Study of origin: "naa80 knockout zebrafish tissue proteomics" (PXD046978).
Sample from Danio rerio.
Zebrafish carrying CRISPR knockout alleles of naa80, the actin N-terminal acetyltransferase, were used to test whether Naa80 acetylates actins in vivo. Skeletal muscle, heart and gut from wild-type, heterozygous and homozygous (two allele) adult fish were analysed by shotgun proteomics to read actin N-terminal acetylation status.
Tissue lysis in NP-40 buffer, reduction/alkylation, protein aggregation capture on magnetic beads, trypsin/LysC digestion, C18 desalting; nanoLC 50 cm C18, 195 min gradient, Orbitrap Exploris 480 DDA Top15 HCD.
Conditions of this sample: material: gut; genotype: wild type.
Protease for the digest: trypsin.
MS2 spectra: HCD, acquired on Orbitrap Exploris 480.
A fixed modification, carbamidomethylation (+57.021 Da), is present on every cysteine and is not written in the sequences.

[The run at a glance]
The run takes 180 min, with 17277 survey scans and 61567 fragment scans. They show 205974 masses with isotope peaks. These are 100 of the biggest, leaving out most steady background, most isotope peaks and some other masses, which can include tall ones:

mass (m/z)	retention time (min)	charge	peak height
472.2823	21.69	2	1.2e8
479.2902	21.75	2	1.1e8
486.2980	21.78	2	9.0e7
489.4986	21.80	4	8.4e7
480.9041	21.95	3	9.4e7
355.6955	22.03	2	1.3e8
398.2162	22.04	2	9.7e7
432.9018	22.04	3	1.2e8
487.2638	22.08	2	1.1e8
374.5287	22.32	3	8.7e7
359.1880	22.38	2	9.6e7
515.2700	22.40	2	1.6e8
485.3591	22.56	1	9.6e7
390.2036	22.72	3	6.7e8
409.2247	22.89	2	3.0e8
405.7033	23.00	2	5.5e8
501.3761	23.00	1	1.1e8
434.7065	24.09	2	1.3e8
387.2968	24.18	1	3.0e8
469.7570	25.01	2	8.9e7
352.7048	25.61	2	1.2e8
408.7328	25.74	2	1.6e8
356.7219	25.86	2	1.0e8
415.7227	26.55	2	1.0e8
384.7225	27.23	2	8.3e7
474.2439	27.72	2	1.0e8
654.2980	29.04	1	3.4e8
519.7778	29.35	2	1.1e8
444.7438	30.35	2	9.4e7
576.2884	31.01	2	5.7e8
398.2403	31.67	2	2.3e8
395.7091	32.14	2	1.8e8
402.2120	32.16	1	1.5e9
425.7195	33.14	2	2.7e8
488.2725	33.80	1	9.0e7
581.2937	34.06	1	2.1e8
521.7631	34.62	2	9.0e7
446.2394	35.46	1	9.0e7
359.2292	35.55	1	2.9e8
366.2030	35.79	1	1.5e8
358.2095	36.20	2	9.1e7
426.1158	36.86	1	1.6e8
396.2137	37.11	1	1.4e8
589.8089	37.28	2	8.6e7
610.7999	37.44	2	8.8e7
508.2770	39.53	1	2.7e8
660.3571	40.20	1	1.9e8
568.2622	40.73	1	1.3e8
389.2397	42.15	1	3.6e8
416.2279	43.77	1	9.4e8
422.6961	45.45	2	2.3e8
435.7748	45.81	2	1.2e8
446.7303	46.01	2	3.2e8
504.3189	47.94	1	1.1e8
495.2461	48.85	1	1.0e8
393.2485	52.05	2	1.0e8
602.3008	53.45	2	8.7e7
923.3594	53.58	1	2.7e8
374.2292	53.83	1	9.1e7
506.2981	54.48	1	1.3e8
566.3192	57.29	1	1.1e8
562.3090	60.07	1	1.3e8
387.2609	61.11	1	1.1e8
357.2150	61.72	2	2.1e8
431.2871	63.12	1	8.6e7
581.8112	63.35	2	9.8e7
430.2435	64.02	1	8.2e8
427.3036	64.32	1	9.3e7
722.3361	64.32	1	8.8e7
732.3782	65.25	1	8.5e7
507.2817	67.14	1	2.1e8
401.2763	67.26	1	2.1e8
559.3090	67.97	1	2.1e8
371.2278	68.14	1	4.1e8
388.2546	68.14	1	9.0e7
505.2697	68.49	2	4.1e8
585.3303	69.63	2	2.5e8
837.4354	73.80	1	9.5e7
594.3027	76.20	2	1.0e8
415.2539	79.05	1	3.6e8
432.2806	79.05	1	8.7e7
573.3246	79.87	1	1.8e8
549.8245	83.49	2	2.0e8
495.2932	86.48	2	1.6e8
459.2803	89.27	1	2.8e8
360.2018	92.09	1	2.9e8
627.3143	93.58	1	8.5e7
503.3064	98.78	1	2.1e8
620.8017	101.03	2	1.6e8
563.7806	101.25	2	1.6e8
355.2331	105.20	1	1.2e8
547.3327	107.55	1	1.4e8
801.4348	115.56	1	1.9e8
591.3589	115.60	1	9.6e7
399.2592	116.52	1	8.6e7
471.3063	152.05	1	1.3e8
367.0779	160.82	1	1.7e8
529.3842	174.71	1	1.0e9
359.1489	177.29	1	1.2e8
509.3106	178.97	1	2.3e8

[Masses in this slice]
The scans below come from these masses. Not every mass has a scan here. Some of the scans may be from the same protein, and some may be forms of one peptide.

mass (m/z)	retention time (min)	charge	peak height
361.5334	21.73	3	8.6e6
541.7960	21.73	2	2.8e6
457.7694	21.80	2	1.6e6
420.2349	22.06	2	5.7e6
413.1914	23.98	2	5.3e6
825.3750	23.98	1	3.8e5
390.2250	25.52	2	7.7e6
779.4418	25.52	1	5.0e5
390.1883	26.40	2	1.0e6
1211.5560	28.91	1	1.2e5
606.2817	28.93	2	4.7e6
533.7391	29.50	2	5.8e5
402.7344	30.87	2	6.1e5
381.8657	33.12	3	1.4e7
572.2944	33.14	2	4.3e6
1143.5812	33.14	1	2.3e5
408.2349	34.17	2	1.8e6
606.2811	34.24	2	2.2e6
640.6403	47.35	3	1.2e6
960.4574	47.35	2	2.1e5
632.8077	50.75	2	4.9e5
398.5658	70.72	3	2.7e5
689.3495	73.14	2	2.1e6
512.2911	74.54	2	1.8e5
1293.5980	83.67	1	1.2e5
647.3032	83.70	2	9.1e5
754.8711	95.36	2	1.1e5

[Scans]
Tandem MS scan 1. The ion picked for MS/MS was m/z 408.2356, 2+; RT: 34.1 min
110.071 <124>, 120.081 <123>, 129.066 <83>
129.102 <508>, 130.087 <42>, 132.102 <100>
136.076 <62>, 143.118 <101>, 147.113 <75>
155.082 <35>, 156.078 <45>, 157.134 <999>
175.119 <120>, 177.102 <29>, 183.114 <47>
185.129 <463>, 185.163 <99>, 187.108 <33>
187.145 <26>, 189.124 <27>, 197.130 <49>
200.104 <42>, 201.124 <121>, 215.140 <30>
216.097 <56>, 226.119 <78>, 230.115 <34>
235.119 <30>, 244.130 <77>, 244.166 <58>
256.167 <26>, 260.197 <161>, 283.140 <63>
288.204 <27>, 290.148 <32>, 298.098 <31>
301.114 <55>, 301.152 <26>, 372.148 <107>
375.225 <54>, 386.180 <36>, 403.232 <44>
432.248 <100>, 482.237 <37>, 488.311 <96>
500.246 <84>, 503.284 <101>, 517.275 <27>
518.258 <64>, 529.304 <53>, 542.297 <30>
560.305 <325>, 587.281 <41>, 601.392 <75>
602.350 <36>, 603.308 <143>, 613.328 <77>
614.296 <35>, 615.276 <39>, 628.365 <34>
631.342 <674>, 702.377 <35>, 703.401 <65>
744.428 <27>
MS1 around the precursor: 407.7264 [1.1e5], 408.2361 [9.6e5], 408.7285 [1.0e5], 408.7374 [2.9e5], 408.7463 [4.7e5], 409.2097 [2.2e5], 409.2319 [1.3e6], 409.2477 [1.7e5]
Sequences that fit:
1) ALAGAGDKL | 99%
Protein: Thioredoxin (txna, Q7ZUI4)
Assigned peaks: {"internal AG": 129.066, "y1": 132.102, "a2": 157.134, "b2": 185.129, "internal AGA": 200.104, "internal DK": 244.130, "b3": 256.167, "y2": 260.197, "internal GAGD": 301.114, "internal GDK": 301.152, "y3": 375.225, "y4": 432.248, "y5": 503.284, "y6-H2O": 542.297, "y6": 560.305, "y7-H2O": 613.328, "y7": 631.342, "y8": 744.428}

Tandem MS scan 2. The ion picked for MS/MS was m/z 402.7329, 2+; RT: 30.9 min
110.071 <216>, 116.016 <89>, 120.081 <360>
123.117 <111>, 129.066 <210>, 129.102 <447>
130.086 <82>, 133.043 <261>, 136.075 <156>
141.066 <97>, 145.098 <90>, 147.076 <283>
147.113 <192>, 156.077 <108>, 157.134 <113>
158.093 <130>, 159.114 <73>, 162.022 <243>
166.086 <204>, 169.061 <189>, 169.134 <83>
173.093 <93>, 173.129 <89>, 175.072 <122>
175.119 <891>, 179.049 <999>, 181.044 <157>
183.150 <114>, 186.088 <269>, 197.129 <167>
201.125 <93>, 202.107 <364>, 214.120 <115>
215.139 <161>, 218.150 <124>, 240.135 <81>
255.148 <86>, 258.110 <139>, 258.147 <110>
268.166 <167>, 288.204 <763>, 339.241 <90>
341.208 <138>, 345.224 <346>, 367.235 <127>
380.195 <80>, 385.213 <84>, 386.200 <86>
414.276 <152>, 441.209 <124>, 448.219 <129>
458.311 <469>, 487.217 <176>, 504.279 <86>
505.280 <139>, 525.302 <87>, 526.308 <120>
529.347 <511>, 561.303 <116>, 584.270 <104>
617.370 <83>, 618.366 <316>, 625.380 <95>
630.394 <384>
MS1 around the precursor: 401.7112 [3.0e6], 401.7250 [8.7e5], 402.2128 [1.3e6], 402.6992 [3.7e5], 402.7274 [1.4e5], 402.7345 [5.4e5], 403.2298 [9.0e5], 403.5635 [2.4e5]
Sequences that fit:
1) SSTAIGIR | 99%
Protein: Proteasome subunit alpha type (psma3, Q4V918)
Assigned peaks: {"a2": 147.076, "y1-NH3": 158.093, "b2": 175.072, "y1": 175.119, "b3-H2O": 258.110, "y2": 288.204, "y3": 345.224, "y4": 458.311, "y5": 529.347, "y6": 630.394}

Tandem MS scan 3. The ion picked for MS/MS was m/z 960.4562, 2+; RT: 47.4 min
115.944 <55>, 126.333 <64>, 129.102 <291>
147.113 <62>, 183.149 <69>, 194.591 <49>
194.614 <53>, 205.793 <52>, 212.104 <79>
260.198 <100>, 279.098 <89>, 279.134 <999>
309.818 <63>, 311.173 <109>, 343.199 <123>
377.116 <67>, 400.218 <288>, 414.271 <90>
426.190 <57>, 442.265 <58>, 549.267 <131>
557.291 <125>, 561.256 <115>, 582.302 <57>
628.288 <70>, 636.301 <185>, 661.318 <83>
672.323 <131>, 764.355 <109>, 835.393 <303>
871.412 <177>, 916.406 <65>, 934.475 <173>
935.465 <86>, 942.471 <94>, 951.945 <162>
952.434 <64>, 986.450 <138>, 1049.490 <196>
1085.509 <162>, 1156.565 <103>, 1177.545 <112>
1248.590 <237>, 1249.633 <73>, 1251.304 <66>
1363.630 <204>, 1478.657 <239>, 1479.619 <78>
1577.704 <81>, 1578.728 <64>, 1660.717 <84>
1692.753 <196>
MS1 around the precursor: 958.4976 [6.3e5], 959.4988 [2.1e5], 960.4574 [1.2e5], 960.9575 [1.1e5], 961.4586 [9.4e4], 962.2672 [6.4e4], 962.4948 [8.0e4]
Sequences that fit:
1) KVDVDDAQDVAQSCEIK | 99%
Protein: Thioredoxin (txna, Q7ZUI4)
Assigned peaks: {"y1-H2O": 129.102, "y1": 147.113, "y2": 260.198, "b3": 343.199, "a4": 414.271, "b4": 442.265, "y4": 549.267, "b5": 557.291, "y5": 636.301, "b6": 672.323, "y6": 764.355, "y7": 835.393, "b8": 871.412, "y8": 934.475, "p-NH3++": 951.945, "b9": 986.450, "y9": 1049.490, "b10": 1085.509, "b11": 1156.565, "y10": 1177.545, "y11": 1248.590, "y12": 1363.630, "y13": 1478.657, "y14": 1577.704, "b15": 1660.717, "y15": 1692.753}

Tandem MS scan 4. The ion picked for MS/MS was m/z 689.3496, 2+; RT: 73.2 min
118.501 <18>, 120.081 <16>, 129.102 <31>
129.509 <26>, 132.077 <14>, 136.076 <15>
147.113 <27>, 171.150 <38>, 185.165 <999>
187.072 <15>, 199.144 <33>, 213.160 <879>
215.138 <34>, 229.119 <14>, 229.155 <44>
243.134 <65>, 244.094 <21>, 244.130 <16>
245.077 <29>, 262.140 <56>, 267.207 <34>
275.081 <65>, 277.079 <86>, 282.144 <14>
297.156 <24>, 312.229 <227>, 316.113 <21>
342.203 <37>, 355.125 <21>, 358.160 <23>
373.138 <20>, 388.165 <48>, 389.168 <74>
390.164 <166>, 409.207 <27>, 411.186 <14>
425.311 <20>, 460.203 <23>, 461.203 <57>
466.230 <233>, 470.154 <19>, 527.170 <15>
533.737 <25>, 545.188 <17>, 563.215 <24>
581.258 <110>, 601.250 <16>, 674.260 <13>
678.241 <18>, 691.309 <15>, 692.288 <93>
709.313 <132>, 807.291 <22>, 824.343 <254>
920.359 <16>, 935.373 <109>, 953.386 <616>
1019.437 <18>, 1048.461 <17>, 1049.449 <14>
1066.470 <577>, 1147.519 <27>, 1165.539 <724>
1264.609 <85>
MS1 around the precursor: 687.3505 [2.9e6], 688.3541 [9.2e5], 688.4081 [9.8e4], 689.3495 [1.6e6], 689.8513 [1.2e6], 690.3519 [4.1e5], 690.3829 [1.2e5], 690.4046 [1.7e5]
Sequences that fit:
1) IVVIEDQDGFDK | 99%
Protein: Thioredoxin (txna, Q7ZUI4)
Assigned peaks: {"immonium F": 120.081, "y1-H2O": 129.102, "y1": 147.113, "internal VV-CO": 171.150, "a2": 185.165, "internal VV": 199.144, "b2": 213.160, "internal IE-CO": 215.138, "internal IE": 243.134, "internal DQ": 244.094, "y2-H2O": 244.130, "internal ED": 245.077, "y2": 262.140, "b3": 312.229, "internal VIE": 342.203, "internal EDQ-H2O": 355.125, "internal IED": 358.160, "internal EDQ": 373.138, "y3": 409.207, "b4": 425.311, "y4": 466.230, "y9++": 533.737, "y5": 581.258, "y6-H2O": 691.309, "y6-NH3": 692.288, "y6": 709.313, "y7": 824.343, "y8-H2O": 935.373, "y8": 953.386, "y9-H2O": 1048.461, "y9-NH3": 1049.449, "y9": 1066.470, "y10-H2O": 1147.519, "y10": 1165.539, "y11": 1264.609}

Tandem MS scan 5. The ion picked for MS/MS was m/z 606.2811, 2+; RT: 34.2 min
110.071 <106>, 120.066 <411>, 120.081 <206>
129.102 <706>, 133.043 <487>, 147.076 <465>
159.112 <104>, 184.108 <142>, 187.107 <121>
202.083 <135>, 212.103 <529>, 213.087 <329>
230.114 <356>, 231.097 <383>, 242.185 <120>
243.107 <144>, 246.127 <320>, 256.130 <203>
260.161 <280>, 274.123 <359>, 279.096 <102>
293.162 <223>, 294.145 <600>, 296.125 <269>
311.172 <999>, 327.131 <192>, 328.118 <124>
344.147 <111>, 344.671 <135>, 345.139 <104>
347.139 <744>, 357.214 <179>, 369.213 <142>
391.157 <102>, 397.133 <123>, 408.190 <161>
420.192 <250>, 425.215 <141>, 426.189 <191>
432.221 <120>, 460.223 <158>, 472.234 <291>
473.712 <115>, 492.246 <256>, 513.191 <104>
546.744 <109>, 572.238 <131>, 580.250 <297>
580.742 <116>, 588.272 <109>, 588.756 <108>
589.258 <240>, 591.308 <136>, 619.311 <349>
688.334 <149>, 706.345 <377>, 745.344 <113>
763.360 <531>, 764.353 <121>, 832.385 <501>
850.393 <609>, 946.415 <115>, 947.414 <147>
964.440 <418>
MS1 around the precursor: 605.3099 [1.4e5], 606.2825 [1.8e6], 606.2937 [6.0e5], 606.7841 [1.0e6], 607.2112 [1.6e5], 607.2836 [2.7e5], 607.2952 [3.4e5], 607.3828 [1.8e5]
Sequences that fit:
1) KLDDFSGSNQT | 99%
Protein: Thioredoxin (txna, Q7ZUI4)
Assigned peaks: {"y1": 120.066, "immonium F": 120.081, "y2-H2O": 230.114, "y2-NH3": 231.097, "b2": 242.185, "internal LDD": 344.147, "b6-H2O++": 344.671, "y3-NH3": 345.139, "b3": 357.214, "b4": 472.234, "b9-H2O++": 473.712, "b10++": 546.744, "b5": 619.311, "b6-H2O": 688.334, "b6": 706.345, "b7-H2O": 745.344, "b7": 763.360, "b8-H2O": 832.385, "b8": 850.393, "b9-H2O": 946.415, "b9-NH3": 947.414, "b9": 964.440}

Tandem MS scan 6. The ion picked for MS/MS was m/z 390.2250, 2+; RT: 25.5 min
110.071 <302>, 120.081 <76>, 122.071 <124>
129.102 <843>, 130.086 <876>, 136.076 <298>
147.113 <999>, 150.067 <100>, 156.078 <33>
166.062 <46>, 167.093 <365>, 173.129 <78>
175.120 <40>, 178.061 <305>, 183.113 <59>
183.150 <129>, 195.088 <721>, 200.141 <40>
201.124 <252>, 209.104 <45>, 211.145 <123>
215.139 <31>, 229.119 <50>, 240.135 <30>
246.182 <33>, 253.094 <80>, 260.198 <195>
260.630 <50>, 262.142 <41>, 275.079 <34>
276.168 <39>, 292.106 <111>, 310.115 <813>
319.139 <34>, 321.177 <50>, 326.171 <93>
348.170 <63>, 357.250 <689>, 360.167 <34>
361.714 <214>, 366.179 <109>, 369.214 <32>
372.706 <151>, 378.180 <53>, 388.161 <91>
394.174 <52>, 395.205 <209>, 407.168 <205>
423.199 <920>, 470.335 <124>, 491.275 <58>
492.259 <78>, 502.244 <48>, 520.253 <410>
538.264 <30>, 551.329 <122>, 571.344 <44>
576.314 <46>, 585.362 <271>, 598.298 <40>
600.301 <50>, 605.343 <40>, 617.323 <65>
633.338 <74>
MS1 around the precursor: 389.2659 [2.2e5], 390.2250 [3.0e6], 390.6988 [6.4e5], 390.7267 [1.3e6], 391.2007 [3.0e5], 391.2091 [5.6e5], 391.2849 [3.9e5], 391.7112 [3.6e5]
Sequences that fit:
1) GHDIPLK | 99%
Protein: Proteasome subunit alpha type (psma3, Q4V918)
Assigned peaks: {"immonium H": 110.071, "y1-H2O": 129.102, "y1-NH3": 130.086, "y1": 147.113, "a2": 167.093, "internal IP-CO": 183.150, "b2": 195.088, "internal DI-CO": 201.124, "internal IP": 211.145, "internal DI": 229.119, "internal HD": 253.094, "y2": 260.198, "b5++": 260.630, "b3-H2O": 292.106, "b3": 310.115, "internal DIP": 326.171, "y3": 357.250, "y6++": 361.714, "internal HDI": 366.179, "a4": 395.205, "b4": 423.199, "y4": 470.335, "a5": 492.259, "b5-H2O": 502.244, "b5": 520.253, "y5": 585.362, "a6": 605.343, "b6": 633.338}

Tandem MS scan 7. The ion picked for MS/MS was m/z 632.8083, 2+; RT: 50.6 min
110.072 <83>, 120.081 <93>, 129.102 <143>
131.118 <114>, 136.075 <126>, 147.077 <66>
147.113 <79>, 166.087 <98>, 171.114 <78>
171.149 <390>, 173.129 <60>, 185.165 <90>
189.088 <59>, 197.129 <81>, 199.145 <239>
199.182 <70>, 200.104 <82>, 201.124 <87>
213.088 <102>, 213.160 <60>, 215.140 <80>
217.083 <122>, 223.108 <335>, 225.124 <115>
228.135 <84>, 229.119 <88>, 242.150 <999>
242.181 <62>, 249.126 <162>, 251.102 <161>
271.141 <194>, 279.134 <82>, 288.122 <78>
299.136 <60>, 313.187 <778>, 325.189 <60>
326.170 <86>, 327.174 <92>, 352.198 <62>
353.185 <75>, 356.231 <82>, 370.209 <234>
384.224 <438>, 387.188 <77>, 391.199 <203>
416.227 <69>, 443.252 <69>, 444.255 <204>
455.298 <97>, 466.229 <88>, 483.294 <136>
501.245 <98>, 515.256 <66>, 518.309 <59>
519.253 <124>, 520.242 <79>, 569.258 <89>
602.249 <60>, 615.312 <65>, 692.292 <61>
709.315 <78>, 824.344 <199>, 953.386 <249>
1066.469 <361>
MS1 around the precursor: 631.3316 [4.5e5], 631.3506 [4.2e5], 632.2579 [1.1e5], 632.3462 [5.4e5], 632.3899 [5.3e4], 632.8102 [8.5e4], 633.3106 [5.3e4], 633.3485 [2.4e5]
Against scan 4, this peptide measures about 113.08 Da lighter. Recurring here: that scan's y1, y4, y6, y7, y8 and y9. Moved by the same mass: scan 4's b3 to 199.145 (b2 here).
Sequences that fit:
1) VVIEDQDGFDK | 99%
Protein: Thioredoxin (txna, Q7ZUI4)
Assigned peaks: {"immonium F": 120.081, "y1-H2O": 129.102, "y1": 147.113, "a2": 171.149, "b2": 199.145, "y3-H2O": 391.199, "y4": 466.229, "y6-NH3": 692.292, "y6": 709.315, "y7": 824.344, "y8": 953.386, "y9": 1066.469}

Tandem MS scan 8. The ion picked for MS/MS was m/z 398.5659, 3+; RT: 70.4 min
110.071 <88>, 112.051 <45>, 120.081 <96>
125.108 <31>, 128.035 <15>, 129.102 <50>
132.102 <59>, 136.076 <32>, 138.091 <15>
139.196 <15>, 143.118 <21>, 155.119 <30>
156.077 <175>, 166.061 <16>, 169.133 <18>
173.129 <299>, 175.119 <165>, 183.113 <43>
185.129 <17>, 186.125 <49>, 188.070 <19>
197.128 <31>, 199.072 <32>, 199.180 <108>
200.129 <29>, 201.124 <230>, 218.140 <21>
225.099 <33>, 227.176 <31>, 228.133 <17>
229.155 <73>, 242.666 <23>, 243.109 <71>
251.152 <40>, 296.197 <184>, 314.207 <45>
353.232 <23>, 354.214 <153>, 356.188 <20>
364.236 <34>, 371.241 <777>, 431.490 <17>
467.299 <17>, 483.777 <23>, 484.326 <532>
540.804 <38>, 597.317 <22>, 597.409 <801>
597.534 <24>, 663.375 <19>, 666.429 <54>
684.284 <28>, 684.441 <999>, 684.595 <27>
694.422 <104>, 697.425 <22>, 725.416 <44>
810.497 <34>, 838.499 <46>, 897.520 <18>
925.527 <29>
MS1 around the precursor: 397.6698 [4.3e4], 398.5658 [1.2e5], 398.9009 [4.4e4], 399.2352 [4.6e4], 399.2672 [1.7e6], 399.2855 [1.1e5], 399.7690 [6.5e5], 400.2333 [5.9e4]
Sequences that fit:
1) INFRPPIISH | 90%
Protein: WD repeat-containing protein 75 (wdr75, Q7ZVR1)
Assigned peaks: {"immonium H": 110.071, "immonium F": 120.081, "y1": 156.077, "y2-H2O": 225.099, "b2": 228.133, "y2": 243.109, "y3": 356.188, "y8++": 483.777, "y9++": 540.804, "y6": 663.375, "b6": 725.416, "a7": 810.497, "b7": 838.499}

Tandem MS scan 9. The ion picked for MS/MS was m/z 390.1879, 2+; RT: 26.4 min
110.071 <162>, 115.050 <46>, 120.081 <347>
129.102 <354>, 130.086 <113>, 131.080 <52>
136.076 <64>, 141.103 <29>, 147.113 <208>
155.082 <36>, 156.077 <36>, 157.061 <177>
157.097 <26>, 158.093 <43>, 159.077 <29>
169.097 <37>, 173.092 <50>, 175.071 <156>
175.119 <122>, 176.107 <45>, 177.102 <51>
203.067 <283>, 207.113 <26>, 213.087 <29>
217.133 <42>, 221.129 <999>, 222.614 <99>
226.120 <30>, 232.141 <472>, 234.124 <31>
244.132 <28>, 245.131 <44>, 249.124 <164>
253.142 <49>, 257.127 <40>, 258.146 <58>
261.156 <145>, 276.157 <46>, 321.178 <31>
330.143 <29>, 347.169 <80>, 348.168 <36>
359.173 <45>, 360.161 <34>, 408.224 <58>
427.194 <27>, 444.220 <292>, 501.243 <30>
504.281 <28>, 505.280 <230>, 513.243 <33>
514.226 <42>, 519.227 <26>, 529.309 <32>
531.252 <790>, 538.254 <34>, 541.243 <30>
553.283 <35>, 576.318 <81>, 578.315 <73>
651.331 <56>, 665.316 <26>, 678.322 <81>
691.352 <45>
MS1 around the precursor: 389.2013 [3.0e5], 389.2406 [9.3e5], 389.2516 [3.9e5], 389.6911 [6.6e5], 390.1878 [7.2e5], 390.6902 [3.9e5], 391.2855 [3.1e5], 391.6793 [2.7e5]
Sequences that fit:
1) TFSPDGR | 99%
Protein: Proteasome subunit alpha type (psma3, Q4V918)
Assigned peaks: {"immonium F": 120.081, "y1-NH3": 158.093, "y1": 175.119, "internal PD": 213.087, "a2": 221.129, "y4++": 222.614, "y2": 232.141, "b2": 249.124, "y5-H2O++": 257.127, "y3-NH3": 330.143, "y3": 347.169, "y4-NH3": 427.194, "y4": 444.220, "y5-H2O": 513.243, "y5-NH3": 514.226, "y5": 531.252, "y6": 678.322}

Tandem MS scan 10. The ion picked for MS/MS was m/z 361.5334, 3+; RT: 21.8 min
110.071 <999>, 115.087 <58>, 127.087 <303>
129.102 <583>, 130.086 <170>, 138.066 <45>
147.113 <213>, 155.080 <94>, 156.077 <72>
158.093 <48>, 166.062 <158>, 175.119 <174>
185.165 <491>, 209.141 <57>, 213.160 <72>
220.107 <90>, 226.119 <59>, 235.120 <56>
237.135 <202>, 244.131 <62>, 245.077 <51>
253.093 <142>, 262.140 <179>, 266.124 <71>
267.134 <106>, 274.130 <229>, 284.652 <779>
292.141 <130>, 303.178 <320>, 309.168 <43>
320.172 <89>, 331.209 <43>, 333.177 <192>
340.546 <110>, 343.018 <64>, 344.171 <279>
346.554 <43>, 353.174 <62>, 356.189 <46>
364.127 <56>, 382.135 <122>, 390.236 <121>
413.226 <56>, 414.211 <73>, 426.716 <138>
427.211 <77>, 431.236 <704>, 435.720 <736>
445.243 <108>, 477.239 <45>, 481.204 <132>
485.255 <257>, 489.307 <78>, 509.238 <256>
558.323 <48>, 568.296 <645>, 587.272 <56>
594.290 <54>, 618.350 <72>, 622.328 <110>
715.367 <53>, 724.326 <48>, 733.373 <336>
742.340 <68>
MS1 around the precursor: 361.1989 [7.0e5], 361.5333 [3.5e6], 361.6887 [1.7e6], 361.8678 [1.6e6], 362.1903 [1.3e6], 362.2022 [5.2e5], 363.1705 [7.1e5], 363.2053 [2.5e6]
Sequences that fit:
1) IVHDEVKDK | 99%
Protein: Proteasome subunit alpha type (psma3, Q4V918)
Assigned peaks: {"immonium H": 110.071, "y1-H2O": 129.102, "y1-NH3": 130.086, "y1": 147.113, "a2": 185.165, "b2": 213.160, "y2-H2O": 244.131, "y2": 262.140, "internal HDE-H2O": 364.127, "internal HDE": 382.135, "y3": 390.236, "y7-H2O++": 426.716, "y7-NH3++": 427.211, "y7++": 435.720, "internal VHDE": 481.204, "y8++": 485.255, "y4": 489.307, "b5": 594.290, "y5": 618.350, "y6-H2O": 715.367, "y6": 733.373}

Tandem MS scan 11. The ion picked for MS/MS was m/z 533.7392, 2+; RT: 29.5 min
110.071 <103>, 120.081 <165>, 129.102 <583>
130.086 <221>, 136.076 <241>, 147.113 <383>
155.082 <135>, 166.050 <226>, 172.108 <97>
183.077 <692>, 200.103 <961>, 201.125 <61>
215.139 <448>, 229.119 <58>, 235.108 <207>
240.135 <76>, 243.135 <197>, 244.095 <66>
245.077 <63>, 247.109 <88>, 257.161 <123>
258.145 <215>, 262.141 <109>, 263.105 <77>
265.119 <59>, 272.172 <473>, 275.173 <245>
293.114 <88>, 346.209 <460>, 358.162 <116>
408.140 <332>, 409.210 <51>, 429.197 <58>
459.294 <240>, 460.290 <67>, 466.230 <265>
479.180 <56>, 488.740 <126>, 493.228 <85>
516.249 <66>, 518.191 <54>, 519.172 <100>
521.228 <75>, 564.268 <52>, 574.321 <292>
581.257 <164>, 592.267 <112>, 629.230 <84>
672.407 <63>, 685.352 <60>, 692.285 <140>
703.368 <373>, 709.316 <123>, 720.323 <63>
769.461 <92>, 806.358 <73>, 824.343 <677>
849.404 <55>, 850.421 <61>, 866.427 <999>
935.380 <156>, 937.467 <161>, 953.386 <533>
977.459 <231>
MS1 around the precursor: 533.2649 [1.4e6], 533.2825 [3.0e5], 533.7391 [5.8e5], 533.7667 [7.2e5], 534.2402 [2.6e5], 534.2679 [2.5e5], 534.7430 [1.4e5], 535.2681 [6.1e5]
Relative to scan 7, this peptide measures about 198.14 Da lighter. Shared peaks include scan 7's y1, y4, y6, y7 and y8.
Sequences that fit:
1) IEDQDGFDK | 99%
Protein: Thioredoxin (txna, Q7ZUI4)
Assigned peaks: {"immonium F": 120.081, "y1-H2O": 129.102, "y1-NH3": 130.086, "y1": 147.113, "a2": 215.139, "b2": 243.135, "y2": 262.141, "b3": 358.162, "y3": 409.210, "y4": 466.230, "y5": 581.257, "y6-NH3": 692.285, "y6": 709.316, "y7": 824.343, "y8-H2O": 935.380, "y8": 953.386}

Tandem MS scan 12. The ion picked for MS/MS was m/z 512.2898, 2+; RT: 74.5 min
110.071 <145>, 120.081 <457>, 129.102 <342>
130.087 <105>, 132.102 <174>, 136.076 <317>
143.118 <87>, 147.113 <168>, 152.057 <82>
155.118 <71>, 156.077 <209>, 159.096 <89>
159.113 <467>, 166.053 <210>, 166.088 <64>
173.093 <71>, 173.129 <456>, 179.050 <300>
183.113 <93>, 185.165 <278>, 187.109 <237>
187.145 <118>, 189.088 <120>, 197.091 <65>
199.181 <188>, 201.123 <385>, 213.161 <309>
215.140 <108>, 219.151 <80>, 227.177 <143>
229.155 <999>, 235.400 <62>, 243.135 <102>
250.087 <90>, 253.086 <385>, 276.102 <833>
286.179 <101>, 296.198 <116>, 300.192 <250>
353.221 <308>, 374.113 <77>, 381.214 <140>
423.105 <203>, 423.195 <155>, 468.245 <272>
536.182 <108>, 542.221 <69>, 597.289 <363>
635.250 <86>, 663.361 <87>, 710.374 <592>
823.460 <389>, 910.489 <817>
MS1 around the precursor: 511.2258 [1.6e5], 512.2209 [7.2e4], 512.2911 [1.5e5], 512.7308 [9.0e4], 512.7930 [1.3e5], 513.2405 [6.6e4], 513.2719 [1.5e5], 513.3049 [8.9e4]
Sequences that fit:
1) ISIIESSFK | 99%
Protein: WD repeat-containing protein 75 (wdr75, Q7ZVR1)
Assigned peaks: {"immonium F": 120.081, "y1-H2O": 129.102, "y1-NH3": 130.087, "y1": 147.113, "a2": 173.129, "b2-H2O": 183.113, "b2": 201.123, "b3-H2O": 296.198, "y3": 381.214, "y4": 468.245, "y5": 597.289, "y6": 710.374, "y7": 823.460, "y8": 910.489}

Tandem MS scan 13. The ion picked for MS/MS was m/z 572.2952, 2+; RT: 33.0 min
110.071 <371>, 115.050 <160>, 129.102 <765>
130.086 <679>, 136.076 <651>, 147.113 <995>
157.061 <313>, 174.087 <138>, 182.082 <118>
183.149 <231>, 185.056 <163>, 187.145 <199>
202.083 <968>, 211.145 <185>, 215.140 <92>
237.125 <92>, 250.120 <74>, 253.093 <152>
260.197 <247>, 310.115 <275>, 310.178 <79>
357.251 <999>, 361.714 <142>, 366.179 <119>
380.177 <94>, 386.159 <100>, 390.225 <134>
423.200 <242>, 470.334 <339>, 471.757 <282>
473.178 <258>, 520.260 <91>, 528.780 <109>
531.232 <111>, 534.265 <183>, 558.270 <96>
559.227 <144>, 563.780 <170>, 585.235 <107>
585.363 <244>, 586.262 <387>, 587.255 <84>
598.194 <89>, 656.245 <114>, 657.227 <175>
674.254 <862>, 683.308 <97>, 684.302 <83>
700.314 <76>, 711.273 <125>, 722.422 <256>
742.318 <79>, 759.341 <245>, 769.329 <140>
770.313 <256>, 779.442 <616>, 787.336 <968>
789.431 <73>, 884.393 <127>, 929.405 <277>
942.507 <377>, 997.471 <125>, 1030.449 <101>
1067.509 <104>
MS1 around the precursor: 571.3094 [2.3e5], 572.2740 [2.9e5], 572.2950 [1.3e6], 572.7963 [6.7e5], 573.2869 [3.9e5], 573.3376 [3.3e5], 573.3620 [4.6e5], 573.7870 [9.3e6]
Against scan 6, this peptide measures about 364.14 Da heavier. Recurring here: scan 6's y1, y2, y3, y4, y5 and y6++. Shifted by that mass: scan 6's b2 to 559.227 (b5 here), b3 to 674.254 (b6 here), b4 to 787.336 (b7 here), b5 to 884.393 (b8 here), b6 to 997.471 (b9 here).
Sequences that fit:
1) SNYGHDIPLK | 99%
Protein: Proteasome subunit alpha type (psma3, Q4V918)
Assigned peaks: {"immonium H": 110.071, "y1-H2O": 129.102, "y1-NH3": 130.086, "immonium Y": 136.076, "y1": 147.113, "a2": 174.087, "internal IP-CO": 183.149, "b2-NH3": 185.056, "b2": 202.083, "internal IP": 211.145, "internal HD": 253.093, "y2": 260.197, "internal GHD": 310.115, "y3": 357.251, "y6++": 361.714, "internal HDI": 366.179, "y7++": 390.225, "internal GHDI": 423.200, "y4": 470.334, "y8++": 471.757, "internal YGHD": 473.178, "y9-NH3++": 520.260, "y9++": 528.780, "a5": 531.232, "b5": 559.227, "p-NH3++": 563.780, "y5": 585.363, "b6-H2O": 656.245, "b6-NH3": 657.227, "b6": 674.254, "y6": 722.422, "a7": 759.341, "b7-H2O": 769.329, "b7-NH3": 770.313, "y7": 779.442, "b7": 787.336, "b8": 884.393, "y8": 942.507, "b9": 997.471}

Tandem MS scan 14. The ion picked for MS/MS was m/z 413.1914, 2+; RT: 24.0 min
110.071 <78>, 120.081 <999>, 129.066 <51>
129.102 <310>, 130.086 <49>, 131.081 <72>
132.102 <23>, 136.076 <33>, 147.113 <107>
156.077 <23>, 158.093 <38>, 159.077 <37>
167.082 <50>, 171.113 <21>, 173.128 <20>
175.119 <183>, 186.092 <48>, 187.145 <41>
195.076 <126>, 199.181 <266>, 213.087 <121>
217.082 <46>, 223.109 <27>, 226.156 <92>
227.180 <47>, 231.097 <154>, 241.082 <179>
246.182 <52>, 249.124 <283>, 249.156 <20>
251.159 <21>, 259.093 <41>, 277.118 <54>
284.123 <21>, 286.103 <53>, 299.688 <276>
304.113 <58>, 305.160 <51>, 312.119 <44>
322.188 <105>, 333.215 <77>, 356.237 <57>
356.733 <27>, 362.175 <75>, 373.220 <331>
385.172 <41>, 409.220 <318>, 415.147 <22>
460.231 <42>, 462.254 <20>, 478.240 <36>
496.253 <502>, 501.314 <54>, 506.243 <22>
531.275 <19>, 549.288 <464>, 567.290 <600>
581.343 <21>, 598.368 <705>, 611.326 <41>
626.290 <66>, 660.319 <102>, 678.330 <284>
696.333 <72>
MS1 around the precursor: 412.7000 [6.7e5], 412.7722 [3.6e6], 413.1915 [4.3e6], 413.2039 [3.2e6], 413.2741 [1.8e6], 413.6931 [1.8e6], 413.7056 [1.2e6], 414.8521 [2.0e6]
Sequences that fit:
1) EEASSFR | 99%
Protein: Proteasome subunit alpha type (psma3, Q4V918)
Assigned peaks: {"immonium F": 120.081, "internal AS-CO": 131.081, "y1-NH3": 158.093, "internal AS": 159.077, "y1": 175.119, "a2": 231.097, "b2-H2O": 241.082, "b2": 259.093, "y2-NH3": 305.160, "b3-H2O": 312.119, "y2": 322.188, "y3": 409.220, "y4-H2O": 478.240, "y4": 496.253, "y5": 567.290, "y6": 696.333}

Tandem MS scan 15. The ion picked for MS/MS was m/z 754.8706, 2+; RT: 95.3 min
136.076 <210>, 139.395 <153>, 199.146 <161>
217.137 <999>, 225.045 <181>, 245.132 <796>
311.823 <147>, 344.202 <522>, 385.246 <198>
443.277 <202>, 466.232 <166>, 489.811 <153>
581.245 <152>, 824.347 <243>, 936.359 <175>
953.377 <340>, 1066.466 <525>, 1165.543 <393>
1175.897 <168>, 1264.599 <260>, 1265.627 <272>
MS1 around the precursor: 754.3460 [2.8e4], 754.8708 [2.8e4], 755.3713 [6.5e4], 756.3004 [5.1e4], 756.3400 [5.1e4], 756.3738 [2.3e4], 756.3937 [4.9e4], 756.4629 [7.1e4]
Against scan 4, this peptide measures about 131.04 Da heavier. Recurring here: that scan's y4, y7, y8, y9, y10 and y11. Moved by the same mass: scan 4's b2 to 344.202 (b3 here), b3 to 443.277 (b4 here).
Sequences that fit:
1) MIVVIEDQDGFDK | 99%
Protein: Thioredoxin (txna, Q7ZUI4)
Assigned peaks: {"internal VV": 199.146, "a2": 217.137, "b2": 245.132, "b3": 344.202, "b4": 443.277, "y4": 466.232, "y7": 824.347, "y8-NH3": 936.359, "y8": 953.377, "y9": 1066.466, "y10": 1165.543, "y11": 1264.599}

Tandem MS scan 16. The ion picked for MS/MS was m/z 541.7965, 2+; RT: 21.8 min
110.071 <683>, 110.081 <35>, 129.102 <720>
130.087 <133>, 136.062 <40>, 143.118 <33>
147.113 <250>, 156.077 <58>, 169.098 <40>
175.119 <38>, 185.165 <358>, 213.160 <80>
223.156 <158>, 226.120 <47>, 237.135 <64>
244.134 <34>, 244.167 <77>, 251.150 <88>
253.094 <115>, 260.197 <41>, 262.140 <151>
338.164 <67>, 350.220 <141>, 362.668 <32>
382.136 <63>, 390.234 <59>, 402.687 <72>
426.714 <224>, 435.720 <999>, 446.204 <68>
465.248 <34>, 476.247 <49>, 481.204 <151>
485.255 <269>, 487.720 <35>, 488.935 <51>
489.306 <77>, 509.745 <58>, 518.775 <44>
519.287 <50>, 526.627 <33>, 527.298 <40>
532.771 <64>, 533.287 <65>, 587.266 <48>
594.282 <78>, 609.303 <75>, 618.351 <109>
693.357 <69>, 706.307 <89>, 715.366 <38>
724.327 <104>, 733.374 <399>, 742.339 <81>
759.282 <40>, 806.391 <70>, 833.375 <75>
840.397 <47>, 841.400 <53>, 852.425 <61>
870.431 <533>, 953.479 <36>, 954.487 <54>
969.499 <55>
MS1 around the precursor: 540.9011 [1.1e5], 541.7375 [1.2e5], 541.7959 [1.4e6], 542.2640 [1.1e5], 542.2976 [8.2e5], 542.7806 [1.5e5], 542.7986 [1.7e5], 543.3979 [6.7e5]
Same neutral mass as scan 10, at another charge and at about the same time. Shared peaks include scan 10's y1, y2, y3, y4, y5, y6, y7++ and y8++.
Sequences that fit:
1) IVHDEVKDK | 99%
Protein: Proteasome subunit alpha type (psma3, Q4V918)
Assigned peaks: {"immonium H": 110.071, "y1-H2O": 129.102, "y1-NH3": 130.087, "y1": 147.113, "a2": 185.165, "b2": 213.160, "internal VH": 237.135, "internal HD": 253.094, "y2": 262.140, "b3": 350.220, "internal HDE": 382.136, "y3": 390.234, "y7-H2O++": 426.714, "y7++": 435.720, "b4": 465.248, "y8-H2O++": 476.247, "internal VHDE": 481.204, "y8++": 485.255, "y4": 489.306, "p-NH3++": 533.287, "b5": 594.282, "y5": 618.351, "b6": 693.357, "y6-H2O": 715.366, "y6": 733.374, "y7-H2O": 852.425, "y7": 870.431, "y8": 969.499}

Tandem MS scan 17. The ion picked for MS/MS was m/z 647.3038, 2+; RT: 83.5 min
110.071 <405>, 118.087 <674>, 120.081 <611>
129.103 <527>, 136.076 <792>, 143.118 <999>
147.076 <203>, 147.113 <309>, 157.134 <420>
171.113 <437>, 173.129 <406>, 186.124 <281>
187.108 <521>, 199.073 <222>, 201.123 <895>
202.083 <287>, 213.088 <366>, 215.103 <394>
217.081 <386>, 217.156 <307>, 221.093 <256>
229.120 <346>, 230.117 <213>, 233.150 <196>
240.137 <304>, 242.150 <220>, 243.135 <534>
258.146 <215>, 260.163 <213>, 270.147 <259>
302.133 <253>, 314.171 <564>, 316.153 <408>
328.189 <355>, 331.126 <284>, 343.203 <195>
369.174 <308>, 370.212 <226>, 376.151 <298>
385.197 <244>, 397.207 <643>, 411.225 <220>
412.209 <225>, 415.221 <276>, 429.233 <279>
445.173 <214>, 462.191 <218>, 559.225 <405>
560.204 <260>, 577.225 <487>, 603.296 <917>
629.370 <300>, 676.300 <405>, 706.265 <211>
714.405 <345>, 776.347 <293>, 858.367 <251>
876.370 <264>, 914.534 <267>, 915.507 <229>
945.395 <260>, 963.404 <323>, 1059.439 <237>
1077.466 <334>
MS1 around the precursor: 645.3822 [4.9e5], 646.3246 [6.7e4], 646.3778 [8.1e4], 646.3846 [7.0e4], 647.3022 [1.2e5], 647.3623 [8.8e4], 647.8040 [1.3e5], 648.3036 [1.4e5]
Sequences that fit:
1) GLSENPDYSNVV | 99%
Protein: Thioredoxin (txna, Q7ZUI4)
Assigned peaks: {"y1": 118.087, "immonium Y": 136.076, "a2": 143.118, "b2": 171.113, "y2": 217.156, "b3-H2O": 240.137, "b3": 258.146, "y3-NH3": 314.171, "internal SEN": 331.126, "b4-H2O": 369.174, "internal PDY": 376.151, "internal PDYSN": 577.225, "internal PDYSNV": 676.300, "y7-NH3": 776.347, "b8-H2O": 858.367, "b8": 876.370, "b9-H2O": 945.395, "b9": 963.404, "b10-H2O": 1059.439, "b10": 1077.466}

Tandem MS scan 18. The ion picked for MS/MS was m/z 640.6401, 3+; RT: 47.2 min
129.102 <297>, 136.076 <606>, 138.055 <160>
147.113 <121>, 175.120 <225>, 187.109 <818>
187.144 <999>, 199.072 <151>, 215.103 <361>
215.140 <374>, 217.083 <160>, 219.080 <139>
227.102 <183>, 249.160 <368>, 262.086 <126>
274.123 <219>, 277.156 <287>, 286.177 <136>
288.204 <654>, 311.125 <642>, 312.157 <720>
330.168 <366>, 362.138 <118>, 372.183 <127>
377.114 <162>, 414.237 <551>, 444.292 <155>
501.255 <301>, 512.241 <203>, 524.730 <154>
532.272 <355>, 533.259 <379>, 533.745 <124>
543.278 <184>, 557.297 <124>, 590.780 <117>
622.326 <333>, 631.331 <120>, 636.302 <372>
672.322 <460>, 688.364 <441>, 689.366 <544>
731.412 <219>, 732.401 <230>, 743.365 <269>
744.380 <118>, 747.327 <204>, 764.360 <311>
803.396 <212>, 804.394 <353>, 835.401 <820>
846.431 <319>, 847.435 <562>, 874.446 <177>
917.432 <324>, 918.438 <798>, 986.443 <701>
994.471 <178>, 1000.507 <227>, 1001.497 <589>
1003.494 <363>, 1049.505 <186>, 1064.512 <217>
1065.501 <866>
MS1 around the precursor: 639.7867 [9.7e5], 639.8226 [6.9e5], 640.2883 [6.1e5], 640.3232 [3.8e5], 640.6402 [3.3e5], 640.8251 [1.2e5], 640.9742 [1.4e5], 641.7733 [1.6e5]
The same neutral mass as scan 3, in a different charge state and at about the same time. Recurring here: that scan's b5, b6, b9, y1, y5, y6, y7 and y9.
Sequences that fit:
1) KVDVDDAQDVAQSCEIK | 99%
Protein: Thioredoxin (txna, Q7ZUI4)
Assigned peaks: {"y1-H2O": 129.102, "y1": 147.113, "b7++": 372.183, "b5": 557.297, "y5": 636.302, "b6": 672.322, "b7": 743.365, "y6-NH3": 747.327, "y6": 764.360, "y7": 835.401, "y8-NH3": 917.432, "b9": 986.443, "y9": 1049.505}

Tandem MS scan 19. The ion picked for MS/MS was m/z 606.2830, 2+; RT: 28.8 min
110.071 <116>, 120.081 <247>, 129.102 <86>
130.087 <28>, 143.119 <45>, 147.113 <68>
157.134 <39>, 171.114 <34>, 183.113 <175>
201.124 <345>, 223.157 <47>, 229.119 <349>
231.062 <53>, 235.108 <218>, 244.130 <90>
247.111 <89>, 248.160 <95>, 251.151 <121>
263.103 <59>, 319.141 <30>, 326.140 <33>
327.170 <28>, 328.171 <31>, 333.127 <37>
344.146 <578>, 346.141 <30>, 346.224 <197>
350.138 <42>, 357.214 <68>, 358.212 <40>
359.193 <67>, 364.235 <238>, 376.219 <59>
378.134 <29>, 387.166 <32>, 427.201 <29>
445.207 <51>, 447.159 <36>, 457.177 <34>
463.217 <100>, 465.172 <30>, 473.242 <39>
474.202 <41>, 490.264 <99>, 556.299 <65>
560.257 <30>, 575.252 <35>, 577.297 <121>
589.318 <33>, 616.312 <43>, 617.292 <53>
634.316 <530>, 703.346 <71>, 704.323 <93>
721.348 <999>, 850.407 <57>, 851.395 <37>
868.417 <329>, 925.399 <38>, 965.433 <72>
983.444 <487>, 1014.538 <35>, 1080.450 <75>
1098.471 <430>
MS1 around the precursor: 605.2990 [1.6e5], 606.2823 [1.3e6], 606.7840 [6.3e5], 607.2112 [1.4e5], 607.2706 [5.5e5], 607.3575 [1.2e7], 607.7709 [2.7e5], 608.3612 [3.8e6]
Sequences that fit:
1) LDDFSGSNQTK | 99%
Protein: Thioredoxin (txna, Q7ZUI4)
Assigned peaks: {"immonium F": 120.081, "y1-H2O": 129.102, "y1-NH3": 130.087, "y1": 147.113, "a2": 201.124, "b2": 229.119, "internal DD": 231.062, "internal FS": 235.108, "y2": 248.160, "internal DF": 263.103, "b3": 344.146, "internal DFS": 350.138, "y3-H2O": 358.212, "y3-NH3": 359.193, "y3": 376.219, "internal GSNQ": 387.166, "y4": 490.264, "y5": 577.297, "y6-H2O": 616.312, "y6-NH3": 617.292, "y6": 634.316, "y7-NH3": 704.323, "y7": 721.348, "y8-H2O": 850.407, "y8-NH3": 851.395, "y8": 868.417, "y9-H2O": 965.433, "y9": 983.444, "y10": 1098.471}

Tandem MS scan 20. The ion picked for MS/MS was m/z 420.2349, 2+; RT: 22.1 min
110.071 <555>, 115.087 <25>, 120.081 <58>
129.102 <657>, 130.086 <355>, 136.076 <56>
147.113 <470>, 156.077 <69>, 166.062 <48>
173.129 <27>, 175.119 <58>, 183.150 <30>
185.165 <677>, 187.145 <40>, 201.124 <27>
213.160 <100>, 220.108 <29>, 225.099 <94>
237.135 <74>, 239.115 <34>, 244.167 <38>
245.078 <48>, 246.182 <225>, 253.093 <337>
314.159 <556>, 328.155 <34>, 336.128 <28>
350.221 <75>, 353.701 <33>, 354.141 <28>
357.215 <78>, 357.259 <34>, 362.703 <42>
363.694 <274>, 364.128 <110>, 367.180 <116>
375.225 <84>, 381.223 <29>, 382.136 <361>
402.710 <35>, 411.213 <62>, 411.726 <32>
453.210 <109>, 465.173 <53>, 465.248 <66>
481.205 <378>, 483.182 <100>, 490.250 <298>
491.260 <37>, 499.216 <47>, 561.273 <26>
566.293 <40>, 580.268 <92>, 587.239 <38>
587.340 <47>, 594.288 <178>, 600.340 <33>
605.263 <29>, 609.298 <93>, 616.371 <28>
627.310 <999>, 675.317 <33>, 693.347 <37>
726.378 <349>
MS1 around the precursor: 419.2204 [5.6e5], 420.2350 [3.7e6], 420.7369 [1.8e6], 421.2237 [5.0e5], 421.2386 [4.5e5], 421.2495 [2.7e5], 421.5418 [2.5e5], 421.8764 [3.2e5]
Relative to scan 10, the neutral mass is about 243.12 Da lighter. Recurring here: scan 10's b2, b5 and y1. Moved by the same mass, divided by the ion's charge: that scan's y4 to 246.182 (y2 here), y5 to 375.225 (y3 here), y6 to 490.250 (y4 here), y7++ to 314.159 (y5++ here), y8++ to 363.694 (y6++ here).
Sequences that fit:
1) IVHDEVK | 99%
Protein: Proteasome subunit alpha type (psma3, Q4V918)
Assigned peaks: {"immonium H": 110.071, "y1-H2O": 129.102, "y1-NH3": 130.086, "y1": 147.113, "a2": 185.165, "b2": 213.160, "internal HD-CO": 225.099, "internal VH": 237.135, "internal DE": 245.078, "y2": 246.182, "internal HD": 253.093, "y5++": 314.159, "b3": 350.221, "y3-H2O": 357.215, "y6++": 363.694, "internal HDE-H2O": 364.128, "y3": 375.225, "internal HDE": 382.136, "p-NH3++": 411.726, "b4": 465.248, "internal VHDE": 481.205, "y4": 490.250, "a5": 566.293, "b5": 594.288, "y5-H2O": 609.298, "y5": 627.310, "y6": 726.378}

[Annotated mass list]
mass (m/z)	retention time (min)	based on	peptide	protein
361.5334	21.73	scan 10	IVHDEVKDK	psma3
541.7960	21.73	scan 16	IVHDEVKDK	psma3
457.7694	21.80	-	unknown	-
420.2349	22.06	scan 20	IVHDEVK	psma3
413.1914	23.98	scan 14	EEASSFR	psma3
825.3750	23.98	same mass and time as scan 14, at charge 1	EEASSFR	psma3
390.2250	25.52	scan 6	GHDIPLK	psma3
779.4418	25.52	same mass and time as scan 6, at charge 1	GHDIPLK	psma3
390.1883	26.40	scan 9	TFSPDGR	psma3
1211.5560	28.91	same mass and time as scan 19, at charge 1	LDDFSGSNQTK	txna
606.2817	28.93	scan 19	LDDFSGSNQTK	txna
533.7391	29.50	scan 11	IEDQDGFDK	txna
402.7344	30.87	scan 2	SSTAIGIR	psma3
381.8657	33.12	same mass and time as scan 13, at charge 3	SNYGHDIPLK	psma3
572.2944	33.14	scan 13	SNYGHDIPLK	psma3
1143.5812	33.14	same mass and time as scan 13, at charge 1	SNYGHDIPLK	psma3
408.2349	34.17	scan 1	ALAGAGDKL	txna
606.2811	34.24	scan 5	KLDDFSGSNQT	txna
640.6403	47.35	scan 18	KVDVDDAQDVAQSCEIK	txna
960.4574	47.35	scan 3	KVDVDDAQDVAQSCEIK	txna
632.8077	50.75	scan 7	VVIEDQDGFDK	txna
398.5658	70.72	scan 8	INFRPPIISH	wdr75
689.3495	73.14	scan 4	IVVIEDQDGFDK	txna
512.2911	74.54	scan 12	ISIIESSFK	wdr75
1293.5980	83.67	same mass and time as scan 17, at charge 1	GLSENPDYSNVV	txna
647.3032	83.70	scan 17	GLSENPDYSNVV	txna
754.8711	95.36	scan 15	MIVVIEDQDGFDK	txna

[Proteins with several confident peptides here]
- Scans 1, 3, 4, 5, 7, 11, 15, 17, 18 and 19: 9 peptides of Thioredoxin (txna, Q7ZUI4). These scans cover residues 1-22, 44-55, 58-74 and 87-98 of its 108 residues.
- Scans 2, 6, 9, 10, 13, 14, 16 and 20: 7 peptides of Proteasome subunit alpha type (psma3, Q4V918). These scans cover residues 14-20, 34-41, 94-110 and 200-208 of its 255 residues.
- Scans 8 and 12: 2 peptides of WD repeat-containing protein 75 (wdr75, Q7ZVR1). These scans cover residues 17-26 and 316-324 of its 832 residues.